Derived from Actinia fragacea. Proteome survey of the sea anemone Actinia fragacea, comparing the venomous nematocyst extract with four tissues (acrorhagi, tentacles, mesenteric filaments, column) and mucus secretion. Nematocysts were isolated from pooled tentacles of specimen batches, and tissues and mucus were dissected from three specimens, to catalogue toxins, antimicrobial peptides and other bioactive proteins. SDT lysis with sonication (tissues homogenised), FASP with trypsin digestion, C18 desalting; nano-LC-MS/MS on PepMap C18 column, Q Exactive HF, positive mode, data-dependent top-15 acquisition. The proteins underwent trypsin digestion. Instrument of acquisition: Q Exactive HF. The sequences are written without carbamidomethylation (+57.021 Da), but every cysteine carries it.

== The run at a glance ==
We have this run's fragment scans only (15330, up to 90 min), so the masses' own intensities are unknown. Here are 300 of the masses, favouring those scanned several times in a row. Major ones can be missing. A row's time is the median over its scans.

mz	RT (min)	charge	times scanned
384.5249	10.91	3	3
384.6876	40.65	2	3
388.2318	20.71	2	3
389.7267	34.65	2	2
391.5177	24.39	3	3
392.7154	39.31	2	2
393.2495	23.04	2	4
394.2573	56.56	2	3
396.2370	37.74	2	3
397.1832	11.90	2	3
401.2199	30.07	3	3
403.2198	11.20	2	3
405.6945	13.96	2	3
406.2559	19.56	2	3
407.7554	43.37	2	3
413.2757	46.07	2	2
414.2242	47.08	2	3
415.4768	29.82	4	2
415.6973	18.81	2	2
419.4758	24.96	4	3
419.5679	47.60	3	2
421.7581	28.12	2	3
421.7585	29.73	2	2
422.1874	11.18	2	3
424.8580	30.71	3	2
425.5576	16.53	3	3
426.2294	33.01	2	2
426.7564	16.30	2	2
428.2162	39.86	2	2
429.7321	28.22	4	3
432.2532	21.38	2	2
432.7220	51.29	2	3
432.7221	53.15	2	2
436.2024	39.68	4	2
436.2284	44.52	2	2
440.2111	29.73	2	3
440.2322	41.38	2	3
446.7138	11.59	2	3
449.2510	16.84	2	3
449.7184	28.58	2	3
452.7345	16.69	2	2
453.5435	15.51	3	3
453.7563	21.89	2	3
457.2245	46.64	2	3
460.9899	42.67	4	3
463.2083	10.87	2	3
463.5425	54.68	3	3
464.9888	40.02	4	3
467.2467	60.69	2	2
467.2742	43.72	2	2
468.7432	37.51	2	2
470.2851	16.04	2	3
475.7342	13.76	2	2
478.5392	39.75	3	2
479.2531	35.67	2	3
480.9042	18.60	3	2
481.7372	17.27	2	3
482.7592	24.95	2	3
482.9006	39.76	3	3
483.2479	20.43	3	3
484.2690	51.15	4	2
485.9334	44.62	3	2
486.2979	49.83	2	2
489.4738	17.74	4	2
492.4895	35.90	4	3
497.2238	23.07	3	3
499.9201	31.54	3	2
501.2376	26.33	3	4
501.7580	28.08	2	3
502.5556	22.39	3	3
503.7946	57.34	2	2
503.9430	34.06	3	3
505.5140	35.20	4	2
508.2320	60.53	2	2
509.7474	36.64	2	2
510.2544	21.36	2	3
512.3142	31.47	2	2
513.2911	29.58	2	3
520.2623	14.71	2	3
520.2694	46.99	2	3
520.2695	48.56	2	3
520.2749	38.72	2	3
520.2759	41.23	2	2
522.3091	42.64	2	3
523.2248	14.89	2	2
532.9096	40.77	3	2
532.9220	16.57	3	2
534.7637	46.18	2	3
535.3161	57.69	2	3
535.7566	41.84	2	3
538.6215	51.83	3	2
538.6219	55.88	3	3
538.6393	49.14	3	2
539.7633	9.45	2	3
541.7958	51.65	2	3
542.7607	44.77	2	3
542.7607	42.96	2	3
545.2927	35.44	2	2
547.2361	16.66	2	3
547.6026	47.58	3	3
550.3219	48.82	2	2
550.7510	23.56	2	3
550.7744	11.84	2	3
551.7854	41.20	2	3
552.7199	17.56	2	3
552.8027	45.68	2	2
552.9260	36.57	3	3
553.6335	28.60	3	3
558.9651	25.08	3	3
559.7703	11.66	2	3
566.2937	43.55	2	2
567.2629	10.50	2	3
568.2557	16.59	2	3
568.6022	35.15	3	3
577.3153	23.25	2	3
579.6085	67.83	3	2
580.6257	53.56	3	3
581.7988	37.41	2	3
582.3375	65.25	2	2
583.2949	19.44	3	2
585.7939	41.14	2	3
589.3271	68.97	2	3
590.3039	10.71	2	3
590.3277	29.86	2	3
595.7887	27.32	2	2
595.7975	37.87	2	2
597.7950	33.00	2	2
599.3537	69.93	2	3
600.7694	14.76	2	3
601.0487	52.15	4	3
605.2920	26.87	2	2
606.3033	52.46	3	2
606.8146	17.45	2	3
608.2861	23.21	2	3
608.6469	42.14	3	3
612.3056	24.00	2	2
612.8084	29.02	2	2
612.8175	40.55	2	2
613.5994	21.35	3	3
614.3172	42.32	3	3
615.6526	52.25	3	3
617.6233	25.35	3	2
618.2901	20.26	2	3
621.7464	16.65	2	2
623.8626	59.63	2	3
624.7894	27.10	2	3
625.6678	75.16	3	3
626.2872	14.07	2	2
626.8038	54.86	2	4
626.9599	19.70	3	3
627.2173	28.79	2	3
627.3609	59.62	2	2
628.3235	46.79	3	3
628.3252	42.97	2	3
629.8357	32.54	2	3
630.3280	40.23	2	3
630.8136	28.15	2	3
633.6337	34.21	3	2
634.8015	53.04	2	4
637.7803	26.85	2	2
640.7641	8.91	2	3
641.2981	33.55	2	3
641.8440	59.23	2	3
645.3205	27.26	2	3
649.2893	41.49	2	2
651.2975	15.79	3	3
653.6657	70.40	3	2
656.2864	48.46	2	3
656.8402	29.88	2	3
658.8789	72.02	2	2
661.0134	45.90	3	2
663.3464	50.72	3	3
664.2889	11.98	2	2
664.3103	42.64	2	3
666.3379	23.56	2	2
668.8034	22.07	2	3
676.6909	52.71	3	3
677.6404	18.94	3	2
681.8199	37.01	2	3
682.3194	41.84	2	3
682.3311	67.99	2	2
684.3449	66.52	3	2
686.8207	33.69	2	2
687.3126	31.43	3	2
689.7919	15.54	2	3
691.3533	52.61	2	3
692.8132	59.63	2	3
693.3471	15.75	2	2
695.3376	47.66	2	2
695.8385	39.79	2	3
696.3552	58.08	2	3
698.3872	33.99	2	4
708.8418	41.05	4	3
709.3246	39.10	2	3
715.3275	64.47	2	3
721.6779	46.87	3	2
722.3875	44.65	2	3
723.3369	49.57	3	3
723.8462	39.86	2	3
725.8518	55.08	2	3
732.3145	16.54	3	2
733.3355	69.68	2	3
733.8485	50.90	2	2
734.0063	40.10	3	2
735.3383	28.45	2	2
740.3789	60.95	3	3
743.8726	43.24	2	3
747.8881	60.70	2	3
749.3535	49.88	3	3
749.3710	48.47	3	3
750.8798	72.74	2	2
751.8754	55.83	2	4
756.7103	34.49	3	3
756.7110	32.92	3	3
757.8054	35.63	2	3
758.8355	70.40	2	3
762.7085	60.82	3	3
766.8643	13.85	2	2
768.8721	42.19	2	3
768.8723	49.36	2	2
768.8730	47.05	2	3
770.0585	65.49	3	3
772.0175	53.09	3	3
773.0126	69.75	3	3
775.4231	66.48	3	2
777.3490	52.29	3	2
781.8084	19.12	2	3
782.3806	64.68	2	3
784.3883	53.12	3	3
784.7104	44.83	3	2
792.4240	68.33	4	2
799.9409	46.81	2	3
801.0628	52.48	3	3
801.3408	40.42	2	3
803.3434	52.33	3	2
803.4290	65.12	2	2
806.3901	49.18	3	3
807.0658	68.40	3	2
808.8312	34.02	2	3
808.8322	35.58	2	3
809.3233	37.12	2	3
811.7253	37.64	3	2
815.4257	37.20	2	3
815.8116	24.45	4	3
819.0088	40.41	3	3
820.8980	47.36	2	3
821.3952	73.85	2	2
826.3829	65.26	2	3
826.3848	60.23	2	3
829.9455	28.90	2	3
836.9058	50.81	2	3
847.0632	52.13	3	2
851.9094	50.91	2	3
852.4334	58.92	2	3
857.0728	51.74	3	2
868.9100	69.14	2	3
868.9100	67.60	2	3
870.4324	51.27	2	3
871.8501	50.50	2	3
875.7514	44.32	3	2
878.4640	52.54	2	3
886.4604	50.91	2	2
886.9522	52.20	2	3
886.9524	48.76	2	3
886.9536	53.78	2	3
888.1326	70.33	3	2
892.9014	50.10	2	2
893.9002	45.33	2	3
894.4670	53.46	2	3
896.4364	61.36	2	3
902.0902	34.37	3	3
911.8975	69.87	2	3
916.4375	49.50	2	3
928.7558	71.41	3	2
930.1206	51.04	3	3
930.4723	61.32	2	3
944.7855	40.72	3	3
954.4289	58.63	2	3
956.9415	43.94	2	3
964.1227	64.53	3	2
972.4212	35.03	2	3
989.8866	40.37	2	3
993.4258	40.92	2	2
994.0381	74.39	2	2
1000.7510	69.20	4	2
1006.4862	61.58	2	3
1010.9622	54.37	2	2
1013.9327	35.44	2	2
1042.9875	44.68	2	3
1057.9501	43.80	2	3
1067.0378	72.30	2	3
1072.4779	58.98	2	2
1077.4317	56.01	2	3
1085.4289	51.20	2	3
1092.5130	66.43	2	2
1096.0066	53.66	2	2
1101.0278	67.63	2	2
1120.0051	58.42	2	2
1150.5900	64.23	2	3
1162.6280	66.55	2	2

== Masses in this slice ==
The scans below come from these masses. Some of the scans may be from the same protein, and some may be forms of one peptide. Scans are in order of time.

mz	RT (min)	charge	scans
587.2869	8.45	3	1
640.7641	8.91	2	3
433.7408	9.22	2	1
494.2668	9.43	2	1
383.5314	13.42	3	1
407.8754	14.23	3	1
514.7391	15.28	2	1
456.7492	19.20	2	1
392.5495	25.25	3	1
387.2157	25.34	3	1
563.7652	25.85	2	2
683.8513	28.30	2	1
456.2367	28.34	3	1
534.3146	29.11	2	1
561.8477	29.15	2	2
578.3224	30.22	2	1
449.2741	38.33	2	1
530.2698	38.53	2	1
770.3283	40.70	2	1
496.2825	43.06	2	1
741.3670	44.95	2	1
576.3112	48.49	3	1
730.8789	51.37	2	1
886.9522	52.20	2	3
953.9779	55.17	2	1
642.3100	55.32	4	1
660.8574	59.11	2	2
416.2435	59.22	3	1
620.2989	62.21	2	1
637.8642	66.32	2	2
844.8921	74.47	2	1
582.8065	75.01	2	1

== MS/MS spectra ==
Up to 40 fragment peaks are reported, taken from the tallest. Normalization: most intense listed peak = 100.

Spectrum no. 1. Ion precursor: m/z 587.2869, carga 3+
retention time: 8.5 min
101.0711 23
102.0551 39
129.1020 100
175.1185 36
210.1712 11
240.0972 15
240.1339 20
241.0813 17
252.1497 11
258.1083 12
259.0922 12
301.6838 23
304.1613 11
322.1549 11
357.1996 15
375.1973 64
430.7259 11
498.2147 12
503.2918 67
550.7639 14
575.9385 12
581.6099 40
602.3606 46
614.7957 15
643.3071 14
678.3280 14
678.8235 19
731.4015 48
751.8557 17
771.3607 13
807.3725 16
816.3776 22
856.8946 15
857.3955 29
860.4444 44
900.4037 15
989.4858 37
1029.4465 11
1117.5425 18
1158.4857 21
Call: KEEQQQEEEVKAER
Assignment confidence: 0.99
Interpreted peaks: 101.0711 is imm(Q), 102.0551 is imm(E), 175.1185 is y1, 240.0972 is int EQ-H2O, 240.1339 is b2-H2O, 241.0813 is int EE-H2O, 252.1497 is y4 2+, 258.1083 is int EQ, 259.0922 is int EE, 301.6838 is y5 2+, 304.1613 is y2, 322.1549 is b5 2+, 357.1996 is y6-H2O 2+, 375.1973 is y3, 430.7259 is y7 2+, 498.2147 is b4-NH3, 503.2918 is y4, 550.7639 is y9-NH3 2+, 581.6099 is prec-NH3 3+, 602.3606 is y5, 614.7957 is y10-NH3 2+, 643.3071 is b5, 678.3280 is y11-H2O 2+, 678.8235 is y11-NH3 2+, 731.4015 is y6, 751.8557 is y12 2+, 771.3607 is b6, 807.3725 is y13-H2O 2+, 816.3776 is y13 2+, 860.4444 is y7, 900.4037 is b7, 989.4858 is y8, 1029.4465 is b8, 1117.5425 is y9, 1158.4857 is b9

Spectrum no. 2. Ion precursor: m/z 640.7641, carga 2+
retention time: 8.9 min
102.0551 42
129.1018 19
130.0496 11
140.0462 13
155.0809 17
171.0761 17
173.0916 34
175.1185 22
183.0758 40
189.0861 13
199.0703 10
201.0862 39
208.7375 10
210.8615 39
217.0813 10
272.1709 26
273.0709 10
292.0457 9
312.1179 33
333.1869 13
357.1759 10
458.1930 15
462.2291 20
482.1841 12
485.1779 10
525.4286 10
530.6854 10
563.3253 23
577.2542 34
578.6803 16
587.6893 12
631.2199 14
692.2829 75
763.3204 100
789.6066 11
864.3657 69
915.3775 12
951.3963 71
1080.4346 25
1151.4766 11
Call: EAESTADDESAR
Assignment confidence: 0.99
Interpreted peaks: 102.0551 is a1, 171.0761 is int ST-H2O, 173.0916 is a2, 175.1185 is y1, 183.0758 is b2-H2O, 189.0861 is int ST, 199.0703 is int ES-H2O, 201.0862 is b2, 217.0813 is int ES, 312.1179 is b3-H2O, 333.1869 is y3, 462.2291 is y4, 577.2542 is y5, 692.2829 is y6, 763.3204 is y7, 864.3657 is y8, 951.3963 is y9, 1080.4346 is y10, 1151.4766 is y11

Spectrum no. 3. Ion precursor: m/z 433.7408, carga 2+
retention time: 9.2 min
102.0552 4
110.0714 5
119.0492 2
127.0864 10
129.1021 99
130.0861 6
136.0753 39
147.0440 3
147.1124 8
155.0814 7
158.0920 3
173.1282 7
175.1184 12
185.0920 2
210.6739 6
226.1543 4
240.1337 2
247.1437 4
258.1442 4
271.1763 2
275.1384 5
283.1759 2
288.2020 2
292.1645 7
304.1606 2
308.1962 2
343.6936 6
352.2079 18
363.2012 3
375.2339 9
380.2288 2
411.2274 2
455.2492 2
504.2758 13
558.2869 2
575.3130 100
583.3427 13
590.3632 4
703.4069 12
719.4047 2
Call: YKAESLR
Assignment confidence: 0.98
Interpreted peaks: 102.0552 is imm(E), 136.0753 is imm(Y), 158.0920 is y1-NH3, 175.1184 is y1, 271.1763 is y2-NH3, 275.1384 is b2-NH3, 288.2020 is y2, 292.1645 is b2, 343.6936 is y6-NH3 2+, 352.2079 is y6 2+, 363.2012 is b3, 375.2339 is y3, 504.2758 is y4, 558.2869 is y5-NH3, 575.3130 is y5, 703.4069 is y6

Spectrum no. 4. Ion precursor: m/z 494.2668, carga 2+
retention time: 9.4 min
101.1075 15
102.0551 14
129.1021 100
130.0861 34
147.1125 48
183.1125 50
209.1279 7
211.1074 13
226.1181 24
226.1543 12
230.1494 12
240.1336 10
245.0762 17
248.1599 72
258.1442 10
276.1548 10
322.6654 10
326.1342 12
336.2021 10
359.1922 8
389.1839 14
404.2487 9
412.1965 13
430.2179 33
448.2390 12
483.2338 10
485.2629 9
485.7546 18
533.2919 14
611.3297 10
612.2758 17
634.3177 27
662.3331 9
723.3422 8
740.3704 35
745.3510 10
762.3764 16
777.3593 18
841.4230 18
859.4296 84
Call: KPQWAQ[Deamidated]TK
Assignment confidence: 0.99
Interpreted peaks: 101.1075 is a1, 129.1021 is y1-H2O, 130.0861 is y1-NH3, 147.1125 is y1, 209.1279 is b2-NH3, 226.1181 is int PQ, 226.1543 is b2, 230.1494 is y2-H2O, 248.1599 is y2, 336.2021 is b3-H2O, 359.1922 is y3-H2O, 412.1965 is int PQW, 430.2179 is y7 2+, 448.2390 is y4, 483.2338 is int PQWA, 485.2629 is prec-H2O 2+, 485.7546 is prec-NH3 2+, 611.3297 is b5, 612.2758 is int PQWAQ[Deamidated], 634.3177 is y5, 723.3422 is b6-NH3, 740.3704 is b6, 745.3510 is y6-NH3, 762.3764 is y6, 841.4230 is b7, 859.4296 is y7

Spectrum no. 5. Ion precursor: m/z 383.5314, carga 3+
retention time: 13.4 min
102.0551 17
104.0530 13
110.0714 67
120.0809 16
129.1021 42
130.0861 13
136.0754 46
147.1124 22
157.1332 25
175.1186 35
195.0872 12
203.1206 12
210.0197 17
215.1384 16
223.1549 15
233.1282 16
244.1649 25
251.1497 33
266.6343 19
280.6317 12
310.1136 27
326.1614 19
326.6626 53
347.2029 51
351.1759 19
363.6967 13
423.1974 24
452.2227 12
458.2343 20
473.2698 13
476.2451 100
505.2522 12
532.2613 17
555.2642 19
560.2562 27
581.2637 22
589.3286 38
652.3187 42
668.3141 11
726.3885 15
Call: DGHLHIEATR
Assignment confidence: 0.99
Interpreted peaks: 102.0551 is imm(E), 110.0714 is imm(H), 175.1186 is y1, 195.0872 is int GH, 223.1549 is int HL-CO, 251.1497 is int HL, 280.6317 is b5 2+, 310.1136 is b3, 347.2029 is y3, 363.6967 is y6 2+, 423.1974 is b4, 458.2343 is y4-H2O, 476.2451 is y4, 532.2613 is a5, 560.2562 is b5, 589.3286 is y5, 726.3885 is y6

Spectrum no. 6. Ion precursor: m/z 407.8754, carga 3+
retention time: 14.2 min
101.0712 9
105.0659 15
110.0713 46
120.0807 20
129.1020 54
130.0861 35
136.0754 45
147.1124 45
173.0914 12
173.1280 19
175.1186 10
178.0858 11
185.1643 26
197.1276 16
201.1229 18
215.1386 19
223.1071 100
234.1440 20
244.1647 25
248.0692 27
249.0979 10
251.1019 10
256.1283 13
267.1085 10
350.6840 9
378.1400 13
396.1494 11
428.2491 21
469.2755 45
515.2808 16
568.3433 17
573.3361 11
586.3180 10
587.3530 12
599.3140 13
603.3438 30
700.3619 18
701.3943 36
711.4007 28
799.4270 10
Call: SYATVTHVESK
Assignment confidence: 0.99
Interpreted peaks: 110.0713 is imm(H), 129.1020 is y1-H2O, 130.0861 is y1-NH3, 136.0754 is imm(Y), 147.1124 is y1, 173.0914 is y3-H2O 2+, 223.1071 is a2, 234.1440 is y2, 251.1019 is b2, 350.6840 is y6 2+, 599.3140 is y5, 700.3619 is y6, 799.4270 is y7

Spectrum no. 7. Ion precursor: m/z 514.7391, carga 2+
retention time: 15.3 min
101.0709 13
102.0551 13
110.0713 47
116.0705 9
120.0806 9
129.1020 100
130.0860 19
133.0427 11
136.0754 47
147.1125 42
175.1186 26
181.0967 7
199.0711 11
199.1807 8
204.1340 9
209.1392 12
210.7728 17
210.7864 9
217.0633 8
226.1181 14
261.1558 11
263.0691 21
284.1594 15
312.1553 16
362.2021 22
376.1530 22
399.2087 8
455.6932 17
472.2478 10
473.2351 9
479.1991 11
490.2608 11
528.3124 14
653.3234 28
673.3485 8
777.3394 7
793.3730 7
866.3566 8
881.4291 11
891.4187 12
Call: M[Oxidation]DLYQTNK
Assignment confidence: 0.99
Interpreted peaks: 101.0709 is imm(Q), 129.1020 is y1-H2O, 130.0860 is y1-NH3, 136.0754 is imm(Y), 147.1125 is y1, 199.0711 is b2-CH4SO, 261.1558 is y2, 263.0691 is b2, 312.1553 is b3-CH4SO, 362.2021 is y3, 376.1530 is b3, 472.2478 is y4-H2O, 473.2351 is y4-NH3, 490.2608 is y4, 653.3234 is y5, 881.4291 is y7

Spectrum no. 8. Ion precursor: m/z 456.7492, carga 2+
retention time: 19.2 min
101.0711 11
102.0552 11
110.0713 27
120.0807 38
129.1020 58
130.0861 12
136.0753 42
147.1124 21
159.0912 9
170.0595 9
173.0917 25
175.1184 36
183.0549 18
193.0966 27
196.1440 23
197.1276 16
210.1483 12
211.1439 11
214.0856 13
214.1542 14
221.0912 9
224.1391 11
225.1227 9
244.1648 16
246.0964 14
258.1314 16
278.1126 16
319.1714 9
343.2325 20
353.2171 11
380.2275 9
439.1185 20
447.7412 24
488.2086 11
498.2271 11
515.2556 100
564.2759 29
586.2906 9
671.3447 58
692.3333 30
Call: QLGVPQDR
Assignment confidence: 0.90
Interpreted peaks: 101.0711 is a1, 175.1184 is y1, 214.1542 is a2, 224.1391 is b2-H2O, 225.1227 is b2-NH3, 258.1314 is y4 2+, 380.2275 is b4-H2O, 447.7412 is prec-H2O 2+, 498.2271 is y4-NH3, 515.2556 is y4, 671.3447 is y6

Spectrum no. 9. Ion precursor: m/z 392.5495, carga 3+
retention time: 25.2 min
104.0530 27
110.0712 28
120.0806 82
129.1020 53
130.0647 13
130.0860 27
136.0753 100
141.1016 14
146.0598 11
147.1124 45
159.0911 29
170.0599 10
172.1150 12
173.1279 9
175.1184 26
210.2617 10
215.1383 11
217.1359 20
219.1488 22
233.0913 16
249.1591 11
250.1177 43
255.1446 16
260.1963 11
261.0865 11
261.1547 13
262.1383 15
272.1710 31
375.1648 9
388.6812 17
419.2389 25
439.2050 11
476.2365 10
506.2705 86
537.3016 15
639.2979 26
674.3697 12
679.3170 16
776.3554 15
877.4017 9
Call: MIEKDDALLK
Assignment confidence: 0.90
Interpreted peaks: 104.0530 is imm(M), 129.1020 is y1-H2O, 130.0860 is y1-NH3, 147.1124 is y1, 217.1359 is a2, 260.1963 is y2, 506.2705 is b9-H2O 2+, 674.3697 is y6
Another precursor seems to contribute: IWTHYDVDK/3 at m/z 392.86, with 262.1383 is y2, 476.2365 is y4, 639.2979 is y5, 776.3554 is y6, 877.4017 is y7

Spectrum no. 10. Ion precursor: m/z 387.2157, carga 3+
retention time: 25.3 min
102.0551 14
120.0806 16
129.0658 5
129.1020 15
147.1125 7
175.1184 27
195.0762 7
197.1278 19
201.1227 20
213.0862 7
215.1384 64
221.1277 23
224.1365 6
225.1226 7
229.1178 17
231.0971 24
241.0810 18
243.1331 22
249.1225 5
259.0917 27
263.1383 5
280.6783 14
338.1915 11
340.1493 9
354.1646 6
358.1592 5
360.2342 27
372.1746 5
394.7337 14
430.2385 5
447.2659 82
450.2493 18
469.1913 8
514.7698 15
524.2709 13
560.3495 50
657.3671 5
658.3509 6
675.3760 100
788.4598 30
Call: IEELSSQVVR
Assignment confidence: 0.90
Interpreted peaks: 102.0551 is imm(E), 175.1184 is y1, 201.1227 is int LS, 215.1384 is a2, 225.1226 is b2-H2O, 231.0971 is int EE-CO, 241.0810 is int EE-H2O, 243.1331 is b2, 259.0917 is int EE, 338.1915 is y6 2+, 354.1646 is b3-H2O, 372.1746 is b3, 394.7337 is y7 2+, 450.2493 is y8-H2O 2+, 514.7698 is y9-H2O 2+, 657.3671 is y6-H2O, 658.3509 is y6-NH3, 675.3760 is y6, 788.4598 is y7

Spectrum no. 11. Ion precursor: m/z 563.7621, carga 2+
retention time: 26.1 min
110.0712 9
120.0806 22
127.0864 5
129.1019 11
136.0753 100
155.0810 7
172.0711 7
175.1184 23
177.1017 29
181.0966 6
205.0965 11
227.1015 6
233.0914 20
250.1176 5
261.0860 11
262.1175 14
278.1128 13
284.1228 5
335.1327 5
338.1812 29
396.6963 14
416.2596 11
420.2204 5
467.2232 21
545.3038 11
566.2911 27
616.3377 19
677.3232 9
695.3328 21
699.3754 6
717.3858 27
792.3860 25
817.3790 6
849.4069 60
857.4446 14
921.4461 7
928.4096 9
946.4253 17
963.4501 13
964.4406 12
Call: YNGPEVEYR
Assignment confidence: 0.99
Interpreted peaks: 127.0864 is int GP-CO, 136.0753 is imm(Y), 155.0810 is int GP, 172.0711 is int NG, 175.1184 is y1, 227.1015 is int PE, 250.1176 is a2, 261.0860 is b2-NH3, 278.1128 is b2, 284.1228 is int GPE, 335.1327 is b3, 338.1812 is y2, 396.6963 is y6 2+, 467.2232 is y3, 566.2911 is y4, 677.3232 is y5-H2O, 695.3328 is y5, 792.3860 is y6, 849.4069 is y7, 946.4253 is y8-NH3, 963.4501 is y8

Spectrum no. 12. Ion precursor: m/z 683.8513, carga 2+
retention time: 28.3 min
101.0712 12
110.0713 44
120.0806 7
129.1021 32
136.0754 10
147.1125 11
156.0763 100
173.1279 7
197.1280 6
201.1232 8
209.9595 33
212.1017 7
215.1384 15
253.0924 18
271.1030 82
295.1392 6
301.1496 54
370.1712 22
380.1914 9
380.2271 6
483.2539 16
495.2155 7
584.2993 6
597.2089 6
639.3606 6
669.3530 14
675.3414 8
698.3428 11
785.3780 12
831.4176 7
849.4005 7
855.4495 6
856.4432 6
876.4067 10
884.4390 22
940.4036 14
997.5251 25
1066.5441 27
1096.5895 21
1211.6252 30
Call: KGDPNSVSVLVDH
Assignment confidence: 0.99
Interpreted peaks: 110.0713 is imm(H), 156.0763 is y1, 212.1017 is int PN, 253.0924 is y2-H2O, 271.1030 is y2, 301.1496 is b3, 370.1712 is y3, 380.1914 is b4-H2O, 483.2539 is y4, 495.2155 is b5-NH3, 584.2993 is int PNSVSV, 669.3530 is y6, 675.3414 is prec-NH3 2+, 698.3428 is b7, 785.3780 is b8, 855.4495 is y8, 856.4432 is a9, 884.4390 is b9, 997.5251 is b10, 1066.5441 is y10, 1096.5895 is b11, 1211.6252 is b12

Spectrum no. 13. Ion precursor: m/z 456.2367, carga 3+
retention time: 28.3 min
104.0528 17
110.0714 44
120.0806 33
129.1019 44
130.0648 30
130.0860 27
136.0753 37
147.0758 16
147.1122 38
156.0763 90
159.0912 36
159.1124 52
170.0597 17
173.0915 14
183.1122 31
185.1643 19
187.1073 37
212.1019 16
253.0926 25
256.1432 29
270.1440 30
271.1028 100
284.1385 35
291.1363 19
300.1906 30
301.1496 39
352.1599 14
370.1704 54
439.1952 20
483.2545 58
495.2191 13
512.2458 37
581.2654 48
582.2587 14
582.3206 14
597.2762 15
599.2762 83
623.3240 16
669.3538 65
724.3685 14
The same neutral mass as scan 12, at another charge and at about the same time. The peaks in common include scan 12's b3, y1, y2, y3, y4 and y6.
Call: KGDPNSVSVLVDH
Assignment confidence: 0.99
Interpreted peaks: 110.0714 is imm(H), 156.0763 is y1, 159.1124 is int SV-CO, 187.1073 is int SV, 212.1019 is int PN, 253.0926 is y2-H2O, 271.1028 is y2, 291.1363 is b6-H2O 2+, 300.1906 is int SVL, 301.1496 is b3, 352.1599 is y3-H2O, 370.1704 is y3, 483.2545 is y4, 495.2191 is b5-NH3, 512.2458 is b5, 581.2654 is b6-H2O, 582.3206 is y5, 599.2762 is b6, 669.3538 is y6

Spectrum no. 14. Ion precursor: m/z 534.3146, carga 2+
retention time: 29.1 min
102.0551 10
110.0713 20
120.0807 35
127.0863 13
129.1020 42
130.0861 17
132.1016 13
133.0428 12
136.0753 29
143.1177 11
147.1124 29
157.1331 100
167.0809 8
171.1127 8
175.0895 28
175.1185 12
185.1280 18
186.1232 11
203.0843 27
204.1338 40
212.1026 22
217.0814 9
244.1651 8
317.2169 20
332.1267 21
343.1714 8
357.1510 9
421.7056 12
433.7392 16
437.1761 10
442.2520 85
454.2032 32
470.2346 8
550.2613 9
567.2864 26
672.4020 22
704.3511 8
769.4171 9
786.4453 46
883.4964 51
Call: AIPNNQILGK
Assignment confidence: 0.99
Interpreted peaks: 129.1020 is y1-H2O, 130.0861 is y1-NH3, 143.1177 is int LG-CO, 147.1124 is y1, 157.1331 is a2, 171.1127 is int LG, 185.1280 is b2, 186.1232 is y2-H2O, 204.1338 is y2, 212.1026 is int PN, 317.2169 is y3, 357.1510 is int NNQ, 433.7392 is y8-NH3 2+, 442.2520 is y8 2+, 454.2032 is int PNNQ, 470.2346 is int NNQI, 567.2864 is int PNNQI, 672.4020 is y6, 769.4171 is y7-NH3, 786.4453 is y7, 883.4964 is y8

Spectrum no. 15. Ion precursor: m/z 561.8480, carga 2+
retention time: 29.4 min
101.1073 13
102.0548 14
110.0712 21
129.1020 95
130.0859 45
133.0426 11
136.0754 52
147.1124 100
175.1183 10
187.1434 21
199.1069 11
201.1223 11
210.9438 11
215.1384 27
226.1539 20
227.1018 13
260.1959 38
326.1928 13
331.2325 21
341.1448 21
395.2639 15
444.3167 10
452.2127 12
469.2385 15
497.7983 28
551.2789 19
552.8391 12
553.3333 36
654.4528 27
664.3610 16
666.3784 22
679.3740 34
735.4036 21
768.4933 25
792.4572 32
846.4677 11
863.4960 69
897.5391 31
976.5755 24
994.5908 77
Call: KPENPLIAIK
Assignment confidence: 0.99
Interpreted peaks: 101.1073 is a1, 102.0548 is imm(E), 129.1020 is y1-H2O, 130.0859 is y1-NH3, 147.1124 is y1, 199.1069 is int PE-CO, 226.1539 is b2, 227.1018 is int PE, 260.1959 is y2, 331.2325 is y3, 341.1448 is int PEN, 395.2639 is int PLIA, 444.3167 is y4, 452.2127 is b4-NH3, 469.2385 is b4, 497.7983 is y9 2+, 551.2789 is int PENPL, 552.8391 is prec-H2O 2+, 553.3333 is prec-NH3 2+, 654.4528 is y6, 664.3610 is int PENPLI, 679.3740 is b6, 768.4933 is y7, 792.4572 is b7, 846.4677 is b8-NH3, 863.4960 is b8, 897.5391 is y8, 976.5755 is b9, 994.5908 is y9

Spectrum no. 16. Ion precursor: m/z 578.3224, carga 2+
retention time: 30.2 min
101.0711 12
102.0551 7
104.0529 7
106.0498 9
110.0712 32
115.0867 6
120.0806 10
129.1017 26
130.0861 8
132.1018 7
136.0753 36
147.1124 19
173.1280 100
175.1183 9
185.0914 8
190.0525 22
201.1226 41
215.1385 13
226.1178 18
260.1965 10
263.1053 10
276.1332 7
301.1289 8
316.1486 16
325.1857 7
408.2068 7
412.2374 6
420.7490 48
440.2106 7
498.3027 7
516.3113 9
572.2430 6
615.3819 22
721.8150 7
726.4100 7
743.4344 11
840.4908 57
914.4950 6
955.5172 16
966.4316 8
Call: SLDPQVQQLK
Assignment confidence: 0.99
Interpreted peaks: 101.0711 is imm(Q), 129.1017 is y1-H2O, 130.0861 is y1-NH3, 147.1124 is y1, 173.1280 is a2, 201.1226 is b2, 226.1178 is int PQ, 260.1965 is y2, 316.1486 is b3, 325.1857 is int PQV, 412.2374 is y7-NH3 2+, 420.7490 is y7 2+, 440.2106 is int DPQV, 498.3027 is y4-H2O, 516.3113 is y4, 615.3819 is y5, 726.4100 is y6-NH3, 743.4344 is y6, 840.4908 is y7, 955.5172 is y8

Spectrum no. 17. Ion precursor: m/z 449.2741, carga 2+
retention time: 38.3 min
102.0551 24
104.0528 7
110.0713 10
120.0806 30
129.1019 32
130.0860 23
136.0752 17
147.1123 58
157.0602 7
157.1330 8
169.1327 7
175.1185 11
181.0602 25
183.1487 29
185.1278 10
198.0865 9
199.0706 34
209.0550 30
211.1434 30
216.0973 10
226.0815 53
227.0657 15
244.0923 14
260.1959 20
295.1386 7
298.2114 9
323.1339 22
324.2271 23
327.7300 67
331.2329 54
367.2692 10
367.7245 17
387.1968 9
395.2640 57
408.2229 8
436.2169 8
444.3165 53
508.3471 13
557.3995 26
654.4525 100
Against scan 15, the neutral mass is about 225.15 Da lighter. Shared peaks include that scan's y1, y2, y3, y4 and y6. Moved by the same mass: scan 15's b4 to 244.0923 (b2 here).
Call: ENPLIAIK
Assignment confidence: 0.99
Interpreted peaks: 102.0551 is a1, 129.1019 is y1-H2O, 130.0860 is y1-NH3, 147.1123 is y1, 157.1330 is int IA-CO, 183.1487 is int PL-CO, 185.1278 is int IA, 211.1434 is int PL, 216.0973 is a2, 226.0815 is b2-H2O, 227.0657 is b2-NH3, 244.0923 is b2, 260.1959 is y2, 298.2114 is int LIA, 323.1339 is b3-H2O, 324.2271 is int PLI, 327.7300 is y6 2+, 331.2329 is y3, 395.2640 is int PLIA, 436.2169 is b4-H2O, 444.3165 is y4, 508.3471 is int PLIAI, 557.3995 is y5, 654.4525 is y6

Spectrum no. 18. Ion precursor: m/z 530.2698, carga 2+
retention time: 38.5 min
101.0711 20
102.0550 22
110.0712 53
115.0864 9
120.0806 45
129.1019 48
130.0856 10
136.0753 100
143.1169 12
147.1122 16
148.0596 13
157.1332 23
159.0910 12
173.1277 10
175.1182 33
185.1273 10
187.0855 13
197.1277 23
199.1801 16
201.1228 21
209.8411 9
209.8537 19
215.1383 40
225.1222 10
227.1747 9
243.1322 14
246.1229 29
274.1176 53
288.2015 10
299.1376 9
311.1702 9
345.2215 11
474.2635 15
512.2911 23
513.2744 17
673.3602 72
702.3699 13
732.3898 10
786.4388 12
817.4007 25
Call: EIDDIEIGR
Assignment confidence: 0.99
Interpreted peaks: 102.0550 is a1, 175.1182 is y1, 215.1383 is a2, 225.1222 is b2-H2O, 243.1322 is b2, 345.2215 is y3, 474.2635 is y4, 702.3699 is y6, 817.4007 is y7

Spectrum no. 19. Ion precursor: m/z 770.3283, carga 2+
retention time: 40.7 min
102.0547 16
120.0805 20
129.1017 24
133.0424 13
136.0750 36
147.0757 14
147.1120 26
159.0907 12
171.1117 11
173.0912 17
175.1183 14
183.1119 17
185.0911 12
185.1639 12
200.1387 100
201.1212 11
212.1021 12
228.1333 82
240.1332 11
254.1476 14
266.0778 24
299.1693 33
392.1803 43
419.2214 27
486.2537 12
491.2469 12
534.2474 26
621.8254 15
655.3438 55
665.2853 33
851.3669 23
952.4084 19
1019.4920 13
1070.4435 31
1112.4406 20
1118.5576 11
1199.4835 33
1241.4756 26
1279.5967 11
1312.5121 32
Call: NLAECTWMDGNTK
Assignment confidence: 0.90
Interpreted peaks: 102.0547 is imm(E), 129.1017 is y1-H2O, 133.0424 is imm(C(cam)), 147.1120 is y1, 159.0907 is imm(W), 200.1387 is a2, 228.1333 is b2, 299.1693 is b3, 419.2214 is y4, 534.2474 is y5, 665.2853 is y6, 851.3669 is y7, 952.4084 is y8, 1112.4406 is y9, 1241.4756 is y10, 1312.5121 is y11

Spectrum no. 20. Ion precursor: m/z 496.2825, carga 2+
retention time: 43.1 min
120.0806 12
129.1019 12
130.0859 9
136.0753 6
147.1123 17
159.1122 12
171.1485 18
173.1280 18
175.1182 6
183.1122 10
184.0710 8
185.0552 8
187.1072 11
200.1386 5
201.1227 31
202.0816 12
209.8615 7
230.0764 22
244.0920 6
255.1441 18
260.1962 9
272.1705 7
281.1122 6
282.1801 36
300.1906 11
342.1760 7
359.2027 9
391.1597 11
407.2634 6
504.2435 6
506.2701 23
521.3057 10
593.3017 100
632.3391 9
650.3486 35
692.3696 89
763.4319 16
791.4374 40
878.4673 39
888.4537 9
Call: LSVVSFSPR
Assignment confidence: 0.99
Interpreted peaks: 120.0806 is imm(F), 159.1122 is int SV-CO, 173.1280 is a2, 175.1182 is y1, 183.1122 is b2-H2O, 187.1072 is int SV, 201.1227 is b2, 255.1441 is y2-NH3, 272.1705 is y2, 282.1801 is b3-H2O, 300.1906 is b3, 342.1760 is y3-NH3, 359.2027 is y3, 506.2701 is y4, 593.3017 is y5, 692.3696 is y6, 791.4374 is y7, 878.4673 is y8

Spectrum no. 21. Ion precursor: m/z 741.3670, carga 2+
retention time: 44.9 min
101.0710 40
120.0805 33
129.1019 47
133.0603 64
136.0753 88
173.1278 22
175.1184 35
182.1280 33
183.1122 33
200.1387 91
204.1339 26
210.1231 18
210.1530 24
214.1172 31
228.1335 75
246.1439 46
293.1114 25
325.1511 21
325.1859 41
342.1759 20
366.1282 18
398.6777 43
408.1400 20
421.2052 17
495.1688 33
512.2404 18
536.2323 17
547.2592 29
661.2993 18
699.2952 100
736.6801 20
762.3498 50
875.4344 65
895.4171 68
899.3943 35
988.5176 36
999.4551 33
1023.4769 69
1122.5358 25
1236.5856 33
Call: KYEDYPVQVNLN
Assignment confidence: 0.99
Interpreted peaks: 101.0710 is imm(Q), 133.0603 is y1, 136.0753 is imm(Y), 228.1335 is y2-H2O, 246.1439 is y2, 325.1859 is int PVQ, 342.1759 is y3-H2O, 398.6777 is b6 2+, 408.1400 is int YED, 421.2052 is b3, 512.2404 is b8 2+, 536.2323 is b4, 699.2952 is b5, 895.4171 is b7, 1023.4769 is b8, 1122.5358 is b9, 1236.5856 is b10

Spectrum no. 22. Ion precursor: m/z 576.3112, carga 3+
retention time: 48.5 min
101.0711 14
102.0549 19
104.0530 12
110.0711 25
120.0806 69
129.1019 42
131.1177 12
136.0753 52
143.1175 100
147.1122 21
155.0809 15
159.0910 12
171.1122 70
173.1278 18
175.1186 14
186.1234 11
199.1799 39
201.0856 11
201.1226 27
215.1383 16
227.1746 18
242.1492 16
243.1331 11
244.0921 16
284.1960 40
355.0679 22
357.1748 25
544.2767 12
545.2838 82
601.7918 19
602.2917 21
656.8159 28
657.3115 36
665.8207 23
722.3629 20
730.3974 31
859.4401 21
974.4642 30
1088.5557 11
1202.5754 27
Call: GILLQDIDEGKPCLR
Assignment confidence: 0.99
Interpreted peaks: 101.0711 is imm(Q), 102.0549 is imm(E), 143.1175 is a2, 171.1122 is b2, 175.1186 is y1, 186.1234 is int GK, 199.1799 is int IL-CO, 227.1746 is int IL, 242.1492 is int LQ, 244.0921 is int QD, 284.1960 is b3, 357.1748 is int LQD, 544.2767 is y9 2+, 545.2838 is y4, 601.7918 is y10 2+, 602.2917 is y10 2+ 13C, 656.8159 is y11-H2O 2+, 657.3115 is y11-NH3 2+, 665.8207 is y11 2+, 722.3629 is y12 2+, 730.3974 is y6, 859.4401 is y7, 974.4642 is y8, 1202.5754 is y10

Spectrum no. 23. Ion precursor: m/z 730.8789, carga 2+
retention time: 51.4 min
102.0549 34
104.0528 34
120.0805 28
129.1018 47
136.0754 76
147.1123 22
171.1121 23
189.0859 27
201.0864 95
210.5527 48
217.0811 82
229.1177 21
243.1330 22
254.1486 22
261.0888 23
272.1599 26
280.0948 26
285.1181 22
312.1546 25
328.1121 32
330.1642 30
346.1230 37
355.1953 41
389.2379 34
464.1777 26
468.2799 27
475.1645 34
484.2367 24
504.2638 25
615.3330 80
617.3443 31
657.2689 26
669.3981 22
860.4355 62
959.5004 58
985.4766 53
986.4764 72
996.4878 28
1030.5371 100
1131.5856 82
Call: TDLTAVNELDLEK
Assignment confidence: 0.99
Interpreted peaks: 102.0549 is imm(E), 129.1018 is y1-H2O, 147.1123 is y1, 189.0859 is a2, 217.0811 is b2, 254.1486 is int TAV-H2O, 272.1599 is int TAV, 312.1546 is b3-H2O, 330.1642 is b3, 389.2379 is y3, 484.2367 is b5-H2O, 504.2638 is y4, 617.3443 is y5, 860.4355 is y7, 959.5004 is y8, 1030.5371 is y9, 1131.5856 is y10

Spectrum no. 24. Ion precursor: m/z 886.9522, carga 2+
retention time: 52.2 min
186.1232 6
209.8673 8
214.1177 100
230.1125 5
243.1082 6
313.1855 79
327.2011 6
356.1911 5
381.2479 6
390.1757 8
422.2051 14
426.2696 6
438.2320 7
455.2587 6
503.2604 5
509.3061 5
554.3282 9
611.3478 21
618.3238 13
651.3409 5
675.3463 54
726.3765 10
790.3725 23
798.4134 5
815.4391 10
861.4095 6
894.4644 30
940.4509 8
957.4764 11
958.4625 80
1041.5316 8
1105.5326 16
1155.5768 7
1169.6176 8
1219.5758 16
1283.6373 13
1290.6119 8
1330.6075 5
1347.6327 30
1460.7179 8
Call: unidentified

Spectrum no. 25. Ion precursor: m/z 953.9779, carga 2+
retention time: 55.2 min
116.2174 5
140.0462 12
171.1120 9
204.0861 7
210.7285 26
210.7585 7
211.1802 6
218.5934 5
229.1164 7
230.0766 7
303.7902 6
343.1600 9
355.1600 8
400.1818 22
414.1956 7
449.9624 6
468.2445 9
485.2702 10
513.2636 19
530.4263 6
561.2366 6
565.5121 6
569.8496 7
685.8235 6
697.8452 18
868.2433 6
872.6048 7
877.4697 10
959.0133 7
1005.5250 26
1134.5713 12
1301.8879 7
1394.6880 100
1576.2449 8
Call: AVDNLPYEGAGSSLSSALR
Assignment confidence: 0.90
Interpreted peaks: 171.1120 is b2, 230.0766 is int DN, 343.1600 is int DNL, 400.1818 is b4, 485.2702 is a5, 513.2636 is b5, 697.8452 is y14 2+, 877.4697 is y9, 1005.5250 is y11, 1134.5713 is y12, 1394.6880 is y14

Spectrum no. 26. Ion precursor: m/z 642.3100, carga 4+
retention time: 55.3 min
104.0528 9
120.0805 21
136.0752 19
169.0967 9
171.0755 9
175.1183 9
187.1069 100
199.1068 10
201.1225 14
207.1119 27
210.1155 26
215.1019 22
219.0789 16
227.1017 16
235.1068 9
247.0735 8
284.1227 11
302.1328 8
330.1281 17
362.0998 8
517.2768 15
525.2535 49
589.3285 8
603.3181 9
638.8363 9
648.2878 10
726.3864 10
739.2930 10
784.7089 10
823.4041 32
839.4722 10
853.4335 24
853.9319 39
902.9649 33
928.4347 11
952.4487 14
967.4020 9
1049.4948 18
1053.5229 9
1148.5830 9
Relative to scan 5, this peptide measures about 1417.64 Da heavier. Recurring here: scan 5's y1, y5 and y6.
Call: DVDMDSVVSNLDKDGHLHIEATR
Assignment confidence: 0.99
Interpreted peaks: 104.0528 is imm(M), 175.1183 is y1, 187.1069 is a2, 215.1019 is b2, 219.0789 is int DM-CO, 247.0735 is int DM, 302.1328 is a3, 330.1281 is b3, 362.0998 is int DMD, 517.2768 is y9 2+, 589.3285 is y5, 638.8363 is y11 2+, 726.3864 is y6, 784.7089 is y21 3+, 839.4722 is y7, 853.4335 is y15 2+, 853.9319 is y15 2+ 13C, 902.9649 is y16 2+, 1053.5229 is y19 2+, 1148.5830 is y10

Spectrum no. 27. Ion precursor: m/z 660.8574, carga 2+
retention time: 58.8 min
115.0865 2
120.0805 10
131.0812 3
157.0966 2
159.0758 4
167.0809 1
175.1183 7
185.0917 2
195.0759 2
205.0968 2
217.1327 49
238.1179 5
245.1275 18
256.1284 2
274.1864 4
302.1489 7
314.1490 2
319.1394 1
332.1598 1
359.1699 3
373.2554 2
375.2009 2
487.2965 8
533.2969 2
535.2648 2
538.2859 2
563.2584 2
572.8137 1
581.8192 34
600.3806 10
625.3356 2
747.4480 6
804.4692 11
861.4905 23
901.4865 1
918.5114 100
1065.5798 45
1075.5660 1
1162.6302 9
Call: ASPFGGGFINVVR
Assignment confidence: 0.99
Interpreted peaks: 120.0805 is imm(F), 131.0812 is a2, 157.0966 is int SP-CO, 159.0758 is b2, 167.0809 is int SP-H2O, 175.1183 is y1, 185.0917 is int SP, 205.0968 is int FG, 217.1327 is int PF-CO, 238.1179 is b3-H2O, 245.1275 is int PF, 256.1284 is b3, 274.1864 is y2, 302.1489 is int PFG, 314.1490 is int SPF-H2O, 319.1394 is int FGGG, 332.1598 is int SPF, 359.1699 is int PFGG, 373.2554 is y3, 375.2009 is int FIN, 487.2965 is y4, 533.2969 is y10 2+, 563.2584 is int PFGGGF, 581.8192 is y11 2+, 600.3806 is y5, 625.3356 is y12 2+, 747.4480 is y6, 804.4692 is y7, 861.4905 is y8, 901.4865 is y9-NH3, 918.5114 is y9, 1065.5798 is y10, 1162.6302 is y11

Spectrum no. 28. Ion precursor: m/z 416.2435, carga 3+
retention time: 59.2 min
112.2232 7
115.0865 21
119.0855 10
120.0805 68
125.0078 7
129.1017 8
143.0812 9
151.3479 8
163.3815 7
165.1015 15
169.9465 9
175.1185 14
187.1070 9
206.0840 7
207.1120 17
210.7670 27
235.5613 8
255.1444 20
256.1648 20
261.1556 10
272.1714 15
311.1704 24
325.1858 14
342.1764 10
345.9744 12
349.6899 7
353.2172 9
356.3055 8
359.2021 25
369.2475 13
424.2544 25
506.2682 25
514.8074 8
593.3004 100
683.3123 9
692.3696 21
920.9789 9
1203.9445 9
Relative to scan 20, the neutral mass is about 255.16 Da heavier. The peaks in common include that scan's y1, y2, y3, y4, y5 and y6.
Call: AAILSVVSFSPR
Assignment confidence: 0.99
Interpreted peaks: 115.0865 is a2, 120.0805 is imm(F), 143.0812 is b2, 175.1185 is y1, 187.1070 is int SV, 255.1444 is y2-NH3, 256.1648 is b3, 272.1714 is y2, 342.1764 is y3-NH3, 359.2021 is y3, 369.2475 is b4, 506.2682 is y4, 593.3004 is y5, 692.3696 is y6

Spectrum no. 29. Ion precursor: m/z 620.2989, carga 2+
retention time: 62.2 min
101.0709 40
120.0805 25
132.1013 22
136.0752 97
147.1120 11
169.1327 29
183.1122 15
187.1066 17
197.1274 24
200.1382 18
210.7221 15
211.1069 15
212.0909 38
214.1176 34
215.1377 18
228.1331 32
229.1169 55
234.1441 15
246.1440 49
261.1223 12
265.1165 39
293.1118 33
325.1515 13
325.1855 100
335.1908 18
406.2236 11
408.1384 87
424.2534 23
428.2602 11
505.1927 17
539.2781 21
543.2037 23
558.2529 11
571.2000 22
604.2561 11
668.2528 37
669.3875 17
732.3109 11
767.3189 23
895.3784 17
Call: YEDYPVQVNL
Assignment confidence: 0.99
Interpreted peaks: 101.0709 is imm(Q), 132.1013 is y1, 136.0752 is imm(Y), 169.1327 is int PV-CO, 197.1274 is int PV, 214.1176 is int VN, 228.1331 is y2-H2O, 229.1169 is y2-NH3, 246.1440 is y2, 261.1223 is int YP, 265.1165 is a2, 293.1118 is b2, 325.1855 is int PVQ, 408.1384 is b3, 424.2534 is int PVQV, 505.1927 is int EDYP, 543.2037 is a4, 571.2000 is b4, 668.2528 is b5, 669.3875 is y6, 767.3189 is b6, 895.3784 is b7

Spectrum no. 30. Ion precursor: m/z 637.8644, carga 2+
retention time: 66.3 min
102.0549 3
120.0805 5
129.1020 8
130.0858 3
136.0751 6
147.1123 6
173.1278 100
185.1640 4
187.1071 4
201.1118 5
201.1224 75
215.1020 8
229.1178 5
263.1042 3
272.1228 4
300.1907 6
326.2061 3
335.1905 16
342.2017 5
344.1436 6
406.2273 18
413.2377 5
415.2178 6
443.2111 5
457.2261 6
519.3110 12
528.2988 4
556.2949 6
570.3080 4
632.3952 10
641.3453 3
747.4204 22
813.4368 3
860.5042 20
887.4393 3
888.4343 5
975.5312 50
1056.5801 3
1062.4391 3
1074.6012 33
Call: SLVDLDLLASTK
Assignment confidence: 0.99
Interpreted peaks: 129.1020 is y1-H2O, 130.0858 is y1-NH3, 147.1123 is y1, 173.1278 is a2, 187.1071 is int VD-CO, 201.1224 is b2, 215.1020 is int VD, 229.1178 is int DL, 300.1907 is b3, 335.1905 is y3, 342.2017 is int LDL, 344.1436 is int DLD, 406.2273 is y4, 413.2377 is int DLLA, 415.2178 is b4, 443.2111 is int VDLD, 457.2261 is int DLDL, 519.3110 is y5, 528.2988 is b5, 632.3952 is y6, 747.4204 is y7, 860.5042 is y8, 975.5312 is y9, 1056.5801 is y10-H2O, 1074.6012 is y10

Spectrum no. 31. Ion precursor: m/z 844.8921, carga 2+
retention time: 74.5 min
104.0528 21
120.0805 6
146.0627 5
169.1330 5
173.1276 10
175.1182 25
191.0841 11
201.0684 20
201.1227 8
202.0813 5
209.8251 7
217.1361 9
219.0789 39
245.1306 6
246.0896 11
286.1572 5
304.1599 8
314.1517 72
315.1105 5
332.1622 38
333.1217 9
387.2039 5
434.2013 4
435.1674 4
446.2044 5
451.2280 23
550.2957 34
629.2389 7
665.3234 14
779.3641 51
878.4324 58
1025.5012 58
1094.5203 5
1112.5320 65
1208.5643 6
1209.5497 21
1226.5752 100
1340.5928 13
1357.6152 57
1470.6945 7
Call: MSIMNSFVNDVFER
Assignment confidence: 0.99
Interpreted peaks: 104.0528 is imm(M), 120.0805 is imm(F), 173.1276 is int SI-CO, 175.1182 is y1, 191.0841 is a2, 201.0684 is b2-H2O, 201.1227 is int SI, 202.0813 is int NS, 217.1361 is int IM-CO, 219.0789 is b2, 245.1306 is int IM, 246.0896 is int MN, 304.1599 is y2, 314.1517 is b3-H2O, 315.1105 is int MNS-H2O, 332.1622 is b3, 333.1217 is int MNS, 434.2013 is y3-NH3, 446.2044 is int SIMN, 451.2280 is y3, 550.2957 is y4, 665.3234 is y5, 779.3641 is y6, 878.4324 is y7, 1025.5012 is y8, 1094.5203 is y9-H2O, 1112.5320 is y9, 1208.5643 is y10-H2O, 1209.5497 is y10-NH3, 1226.5752 is y10, 1340.5928 is y11-NH3, 1357.6152 is y11, 1470.6945 is y12

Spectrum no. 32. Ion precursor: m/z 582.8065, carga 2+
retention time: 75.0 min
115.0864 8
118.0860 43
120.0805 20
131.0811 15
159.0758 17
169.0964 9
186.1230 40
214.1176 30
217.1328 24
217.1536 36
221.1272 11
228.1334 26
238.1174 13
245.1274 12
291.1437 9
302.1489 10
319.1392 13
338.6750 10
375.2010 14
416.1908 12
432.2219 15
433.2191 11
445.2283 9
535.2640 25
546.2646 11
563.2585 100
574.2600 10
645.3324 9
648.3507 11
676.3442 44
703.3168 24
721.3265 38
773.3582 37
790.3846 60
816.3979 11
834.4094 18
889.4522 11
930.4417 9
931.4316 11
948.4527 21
Against scan 27, this peptide measures about 156.10 Da lighter. Shared peaks include scan 27's b2. Shifted by that mass: scan 27's y2 to 118.0860 (y1 here), y3 to 217.1536 (y2 here).
Call: ASPFGGGFINVV
Assignment confidence: 0.99
Interpreted peaks: 118.0860 is y1, 120.0805 is imm(F), 131.0811 is a2, 159.0758 is b2, 217.1536 is y2, 228.1334 is a3, 238.1174 is b3-H2O, 302.1489 is int PFG, 319.1392 is int FGGG, 375.2010 is int FIN, 416.1908 is int PFGGG, 432.2219 is int GFIN, 546.2646 is a7, 563.2585 is int PFGGGF, 574.2600 is b7, 703.3168 is b8-H2O, 721.3265 is b8, 816.3979 is b9-H2O, 834.4094 is b9, 930.4417 is b10-H2O, 931.4316 is b10-NH3, 948.4527 is b10

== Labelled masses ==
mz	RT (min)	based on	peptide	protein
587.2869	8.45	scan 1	KEEQQQEEEVKAER	a variant or close relative of Zinc finger CCCH domain-containing protein 13-like isoform X3 (A0A6P8JD34)
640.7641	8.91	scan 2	EAESTADDESAR	Zinc finger CCCH domain-containing protein 13-like isoform X3 (A0A6P8JD34)
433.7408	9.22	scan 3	YKAESLR	Tight junction protein ZO-1-like isoform X1 (A0A6P8J083)
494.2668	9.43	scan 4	KPQWAQ[Deamidated]TK	Zinc finger CCCH domain-containing protein 13-like isoform X3 (A0A6P8JD34)
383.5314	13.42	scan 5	DGHLHIEATR	Protein lethal(2)essential for life-like (A0A6P8I5Z7)
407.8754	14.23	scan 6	SYATVTHVESK	Tight junction protein ZO-1-like isoform X1 (A0A6P8J083)
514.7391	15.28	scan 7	M[Oxidation]DLYQTNK	ZP domain-containing protein-like (A0A6P8H8V9)
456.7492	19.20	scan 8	QLGVPQDR	L-dopachrome isomerase (A0A6P8HG44)
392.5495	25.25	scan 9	MIEKDDALLK	Myosin-2 essential light chain-like (A0A6P8HQL0)
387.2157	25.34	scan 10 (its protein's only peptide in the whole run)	IEELSSQVVR	Uncharacterized protein LOC116291823 (A0A6P8HQK2) (rests on one peptide)
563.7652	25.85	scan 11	YNGPEVEYR	Tight junction protein ZO-1-like isoform X1 (A0A6P8J083)
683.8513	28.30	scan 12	KGDPNSVSVLVDH	Tight junction protein ZO-1-like isoform X1 (A0A6P8J083)
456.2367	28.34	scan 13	KGDPNSVSVLVDH	Tight junction protein ZO-1-like isoform X1 (A0A6P8J083)
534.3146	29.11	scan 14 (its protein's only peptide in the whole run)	AIPNNQILGK	Endothelial differentiation-related factor 1-like (A0A6P8H9T0) (rests on one peptide)
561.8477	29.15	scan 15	KPENPLIAIK	Zinc finger CCCH domain-containing protein 13-like isoform X3 (A0A6P8JD34)
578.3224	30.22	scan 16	SLDPQVQQLK	Cdc42-interacting protein 4 homolog (A0A6P8IB18)
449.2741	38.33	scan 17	ENPLIAIK	Zinc finger CCCH domain-containing protein 13-like isoform X3 (A0A6P8JD34)
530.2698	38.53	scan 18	EIDDIEIGR	Tight junction protein ZO-1-like isoform X1 (A0A6P8J083)
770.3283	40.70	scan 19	NLAECTWMDGNTK	Neprilysin-like (A0A6P8HBR9)
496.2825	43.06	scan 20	LSVVSFSPR	ZP domain-containing protein-like (A0A6P8H8V9)
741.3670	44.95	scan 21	KYEDYPVQVNLN	ZP domain-containing protein-like (A0A6P8H8V9)
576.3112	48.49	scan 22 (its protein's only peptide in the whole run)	GILLQDIDEGKPCLR	Testin-like isoform X1 (A0A6P8HTW3) (rests on one peptide)
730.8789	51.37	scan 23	TDLTAVNELDLEK	Tropomodulin-1-like (A0A6P8IEN3)
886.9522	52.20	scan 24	unlabelled	-
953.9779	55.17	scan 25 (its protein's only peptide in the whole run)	AVDNLPYEGAGSSLSSALR	Cochlin-like isoform X1 (A0A6P8H2C5) (rests on one peptide)
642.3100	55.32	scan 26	DVDMDSVVSNLDKDGHLHIEATR	Protein lethal(2)essential for life-like (A0A6P8I5Z7)
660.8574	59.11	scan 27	ASPFGGGFINVVR	Zinc finger CCCH domain-containing protein 13-like isoform X3 (A0A6P8JD34)
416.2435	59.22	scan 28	AAILSVVSFSPR	ZP domain-containing protein-like (A0A6P8H8V9)
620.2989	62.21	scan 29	YEDYPVQVNL	ZP domain-containing protein-like (A0A6P8H8V9)
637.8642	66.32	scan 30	SLVDLDLLASTK	Epsin-2-like (A0A6P8ICZ3)
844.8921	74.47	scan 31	MSIMNSFVNDVFER	Histone H4 (A0A6P8H706)
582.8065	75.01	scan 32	ASPFGGGFINVV	Zinc finger CCCH domain-containing protein 13-like isoform X3 (A0A6P8JD34)

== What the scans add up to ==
- Scans 1, 2, 4, 15, 17, 27 and 32: 7 peptides of Zinc finger CCCH domain-containing protein 13-like isoform X3 (LOC116309075, A0A6P8JD34, Actinia tenebrosa) or of its close relatives.
- Scans 3, 6, 11, 12, 13 and 18: 5 peptides of Tight junction protein ZO-1-like isoform X1 (LOC116307187, A0A6P8J083, Actinia tenebrosa). These scans cover residues 41-49, 1105-1113, 1274-1280, 1390-1400 and 1672-1684 of its 1685 residues.
- Scans 5 and 26: 2 peptides of Protein lethal(2)essential for life-like (LOC116299494, A0A6P8I5Z7, Actinia tenebrosa). These scans cover residues 180-202 of its 220 residues.
- Scans 7, 20, 21, 28 and 29: 5 peptides of ZP domain-containing protein-like (LOC116286477, A0A6P8H8V9, Actinia tenebrosa). These scans cover residues 148-159, 177-184 and 188-199 of its 392 residues.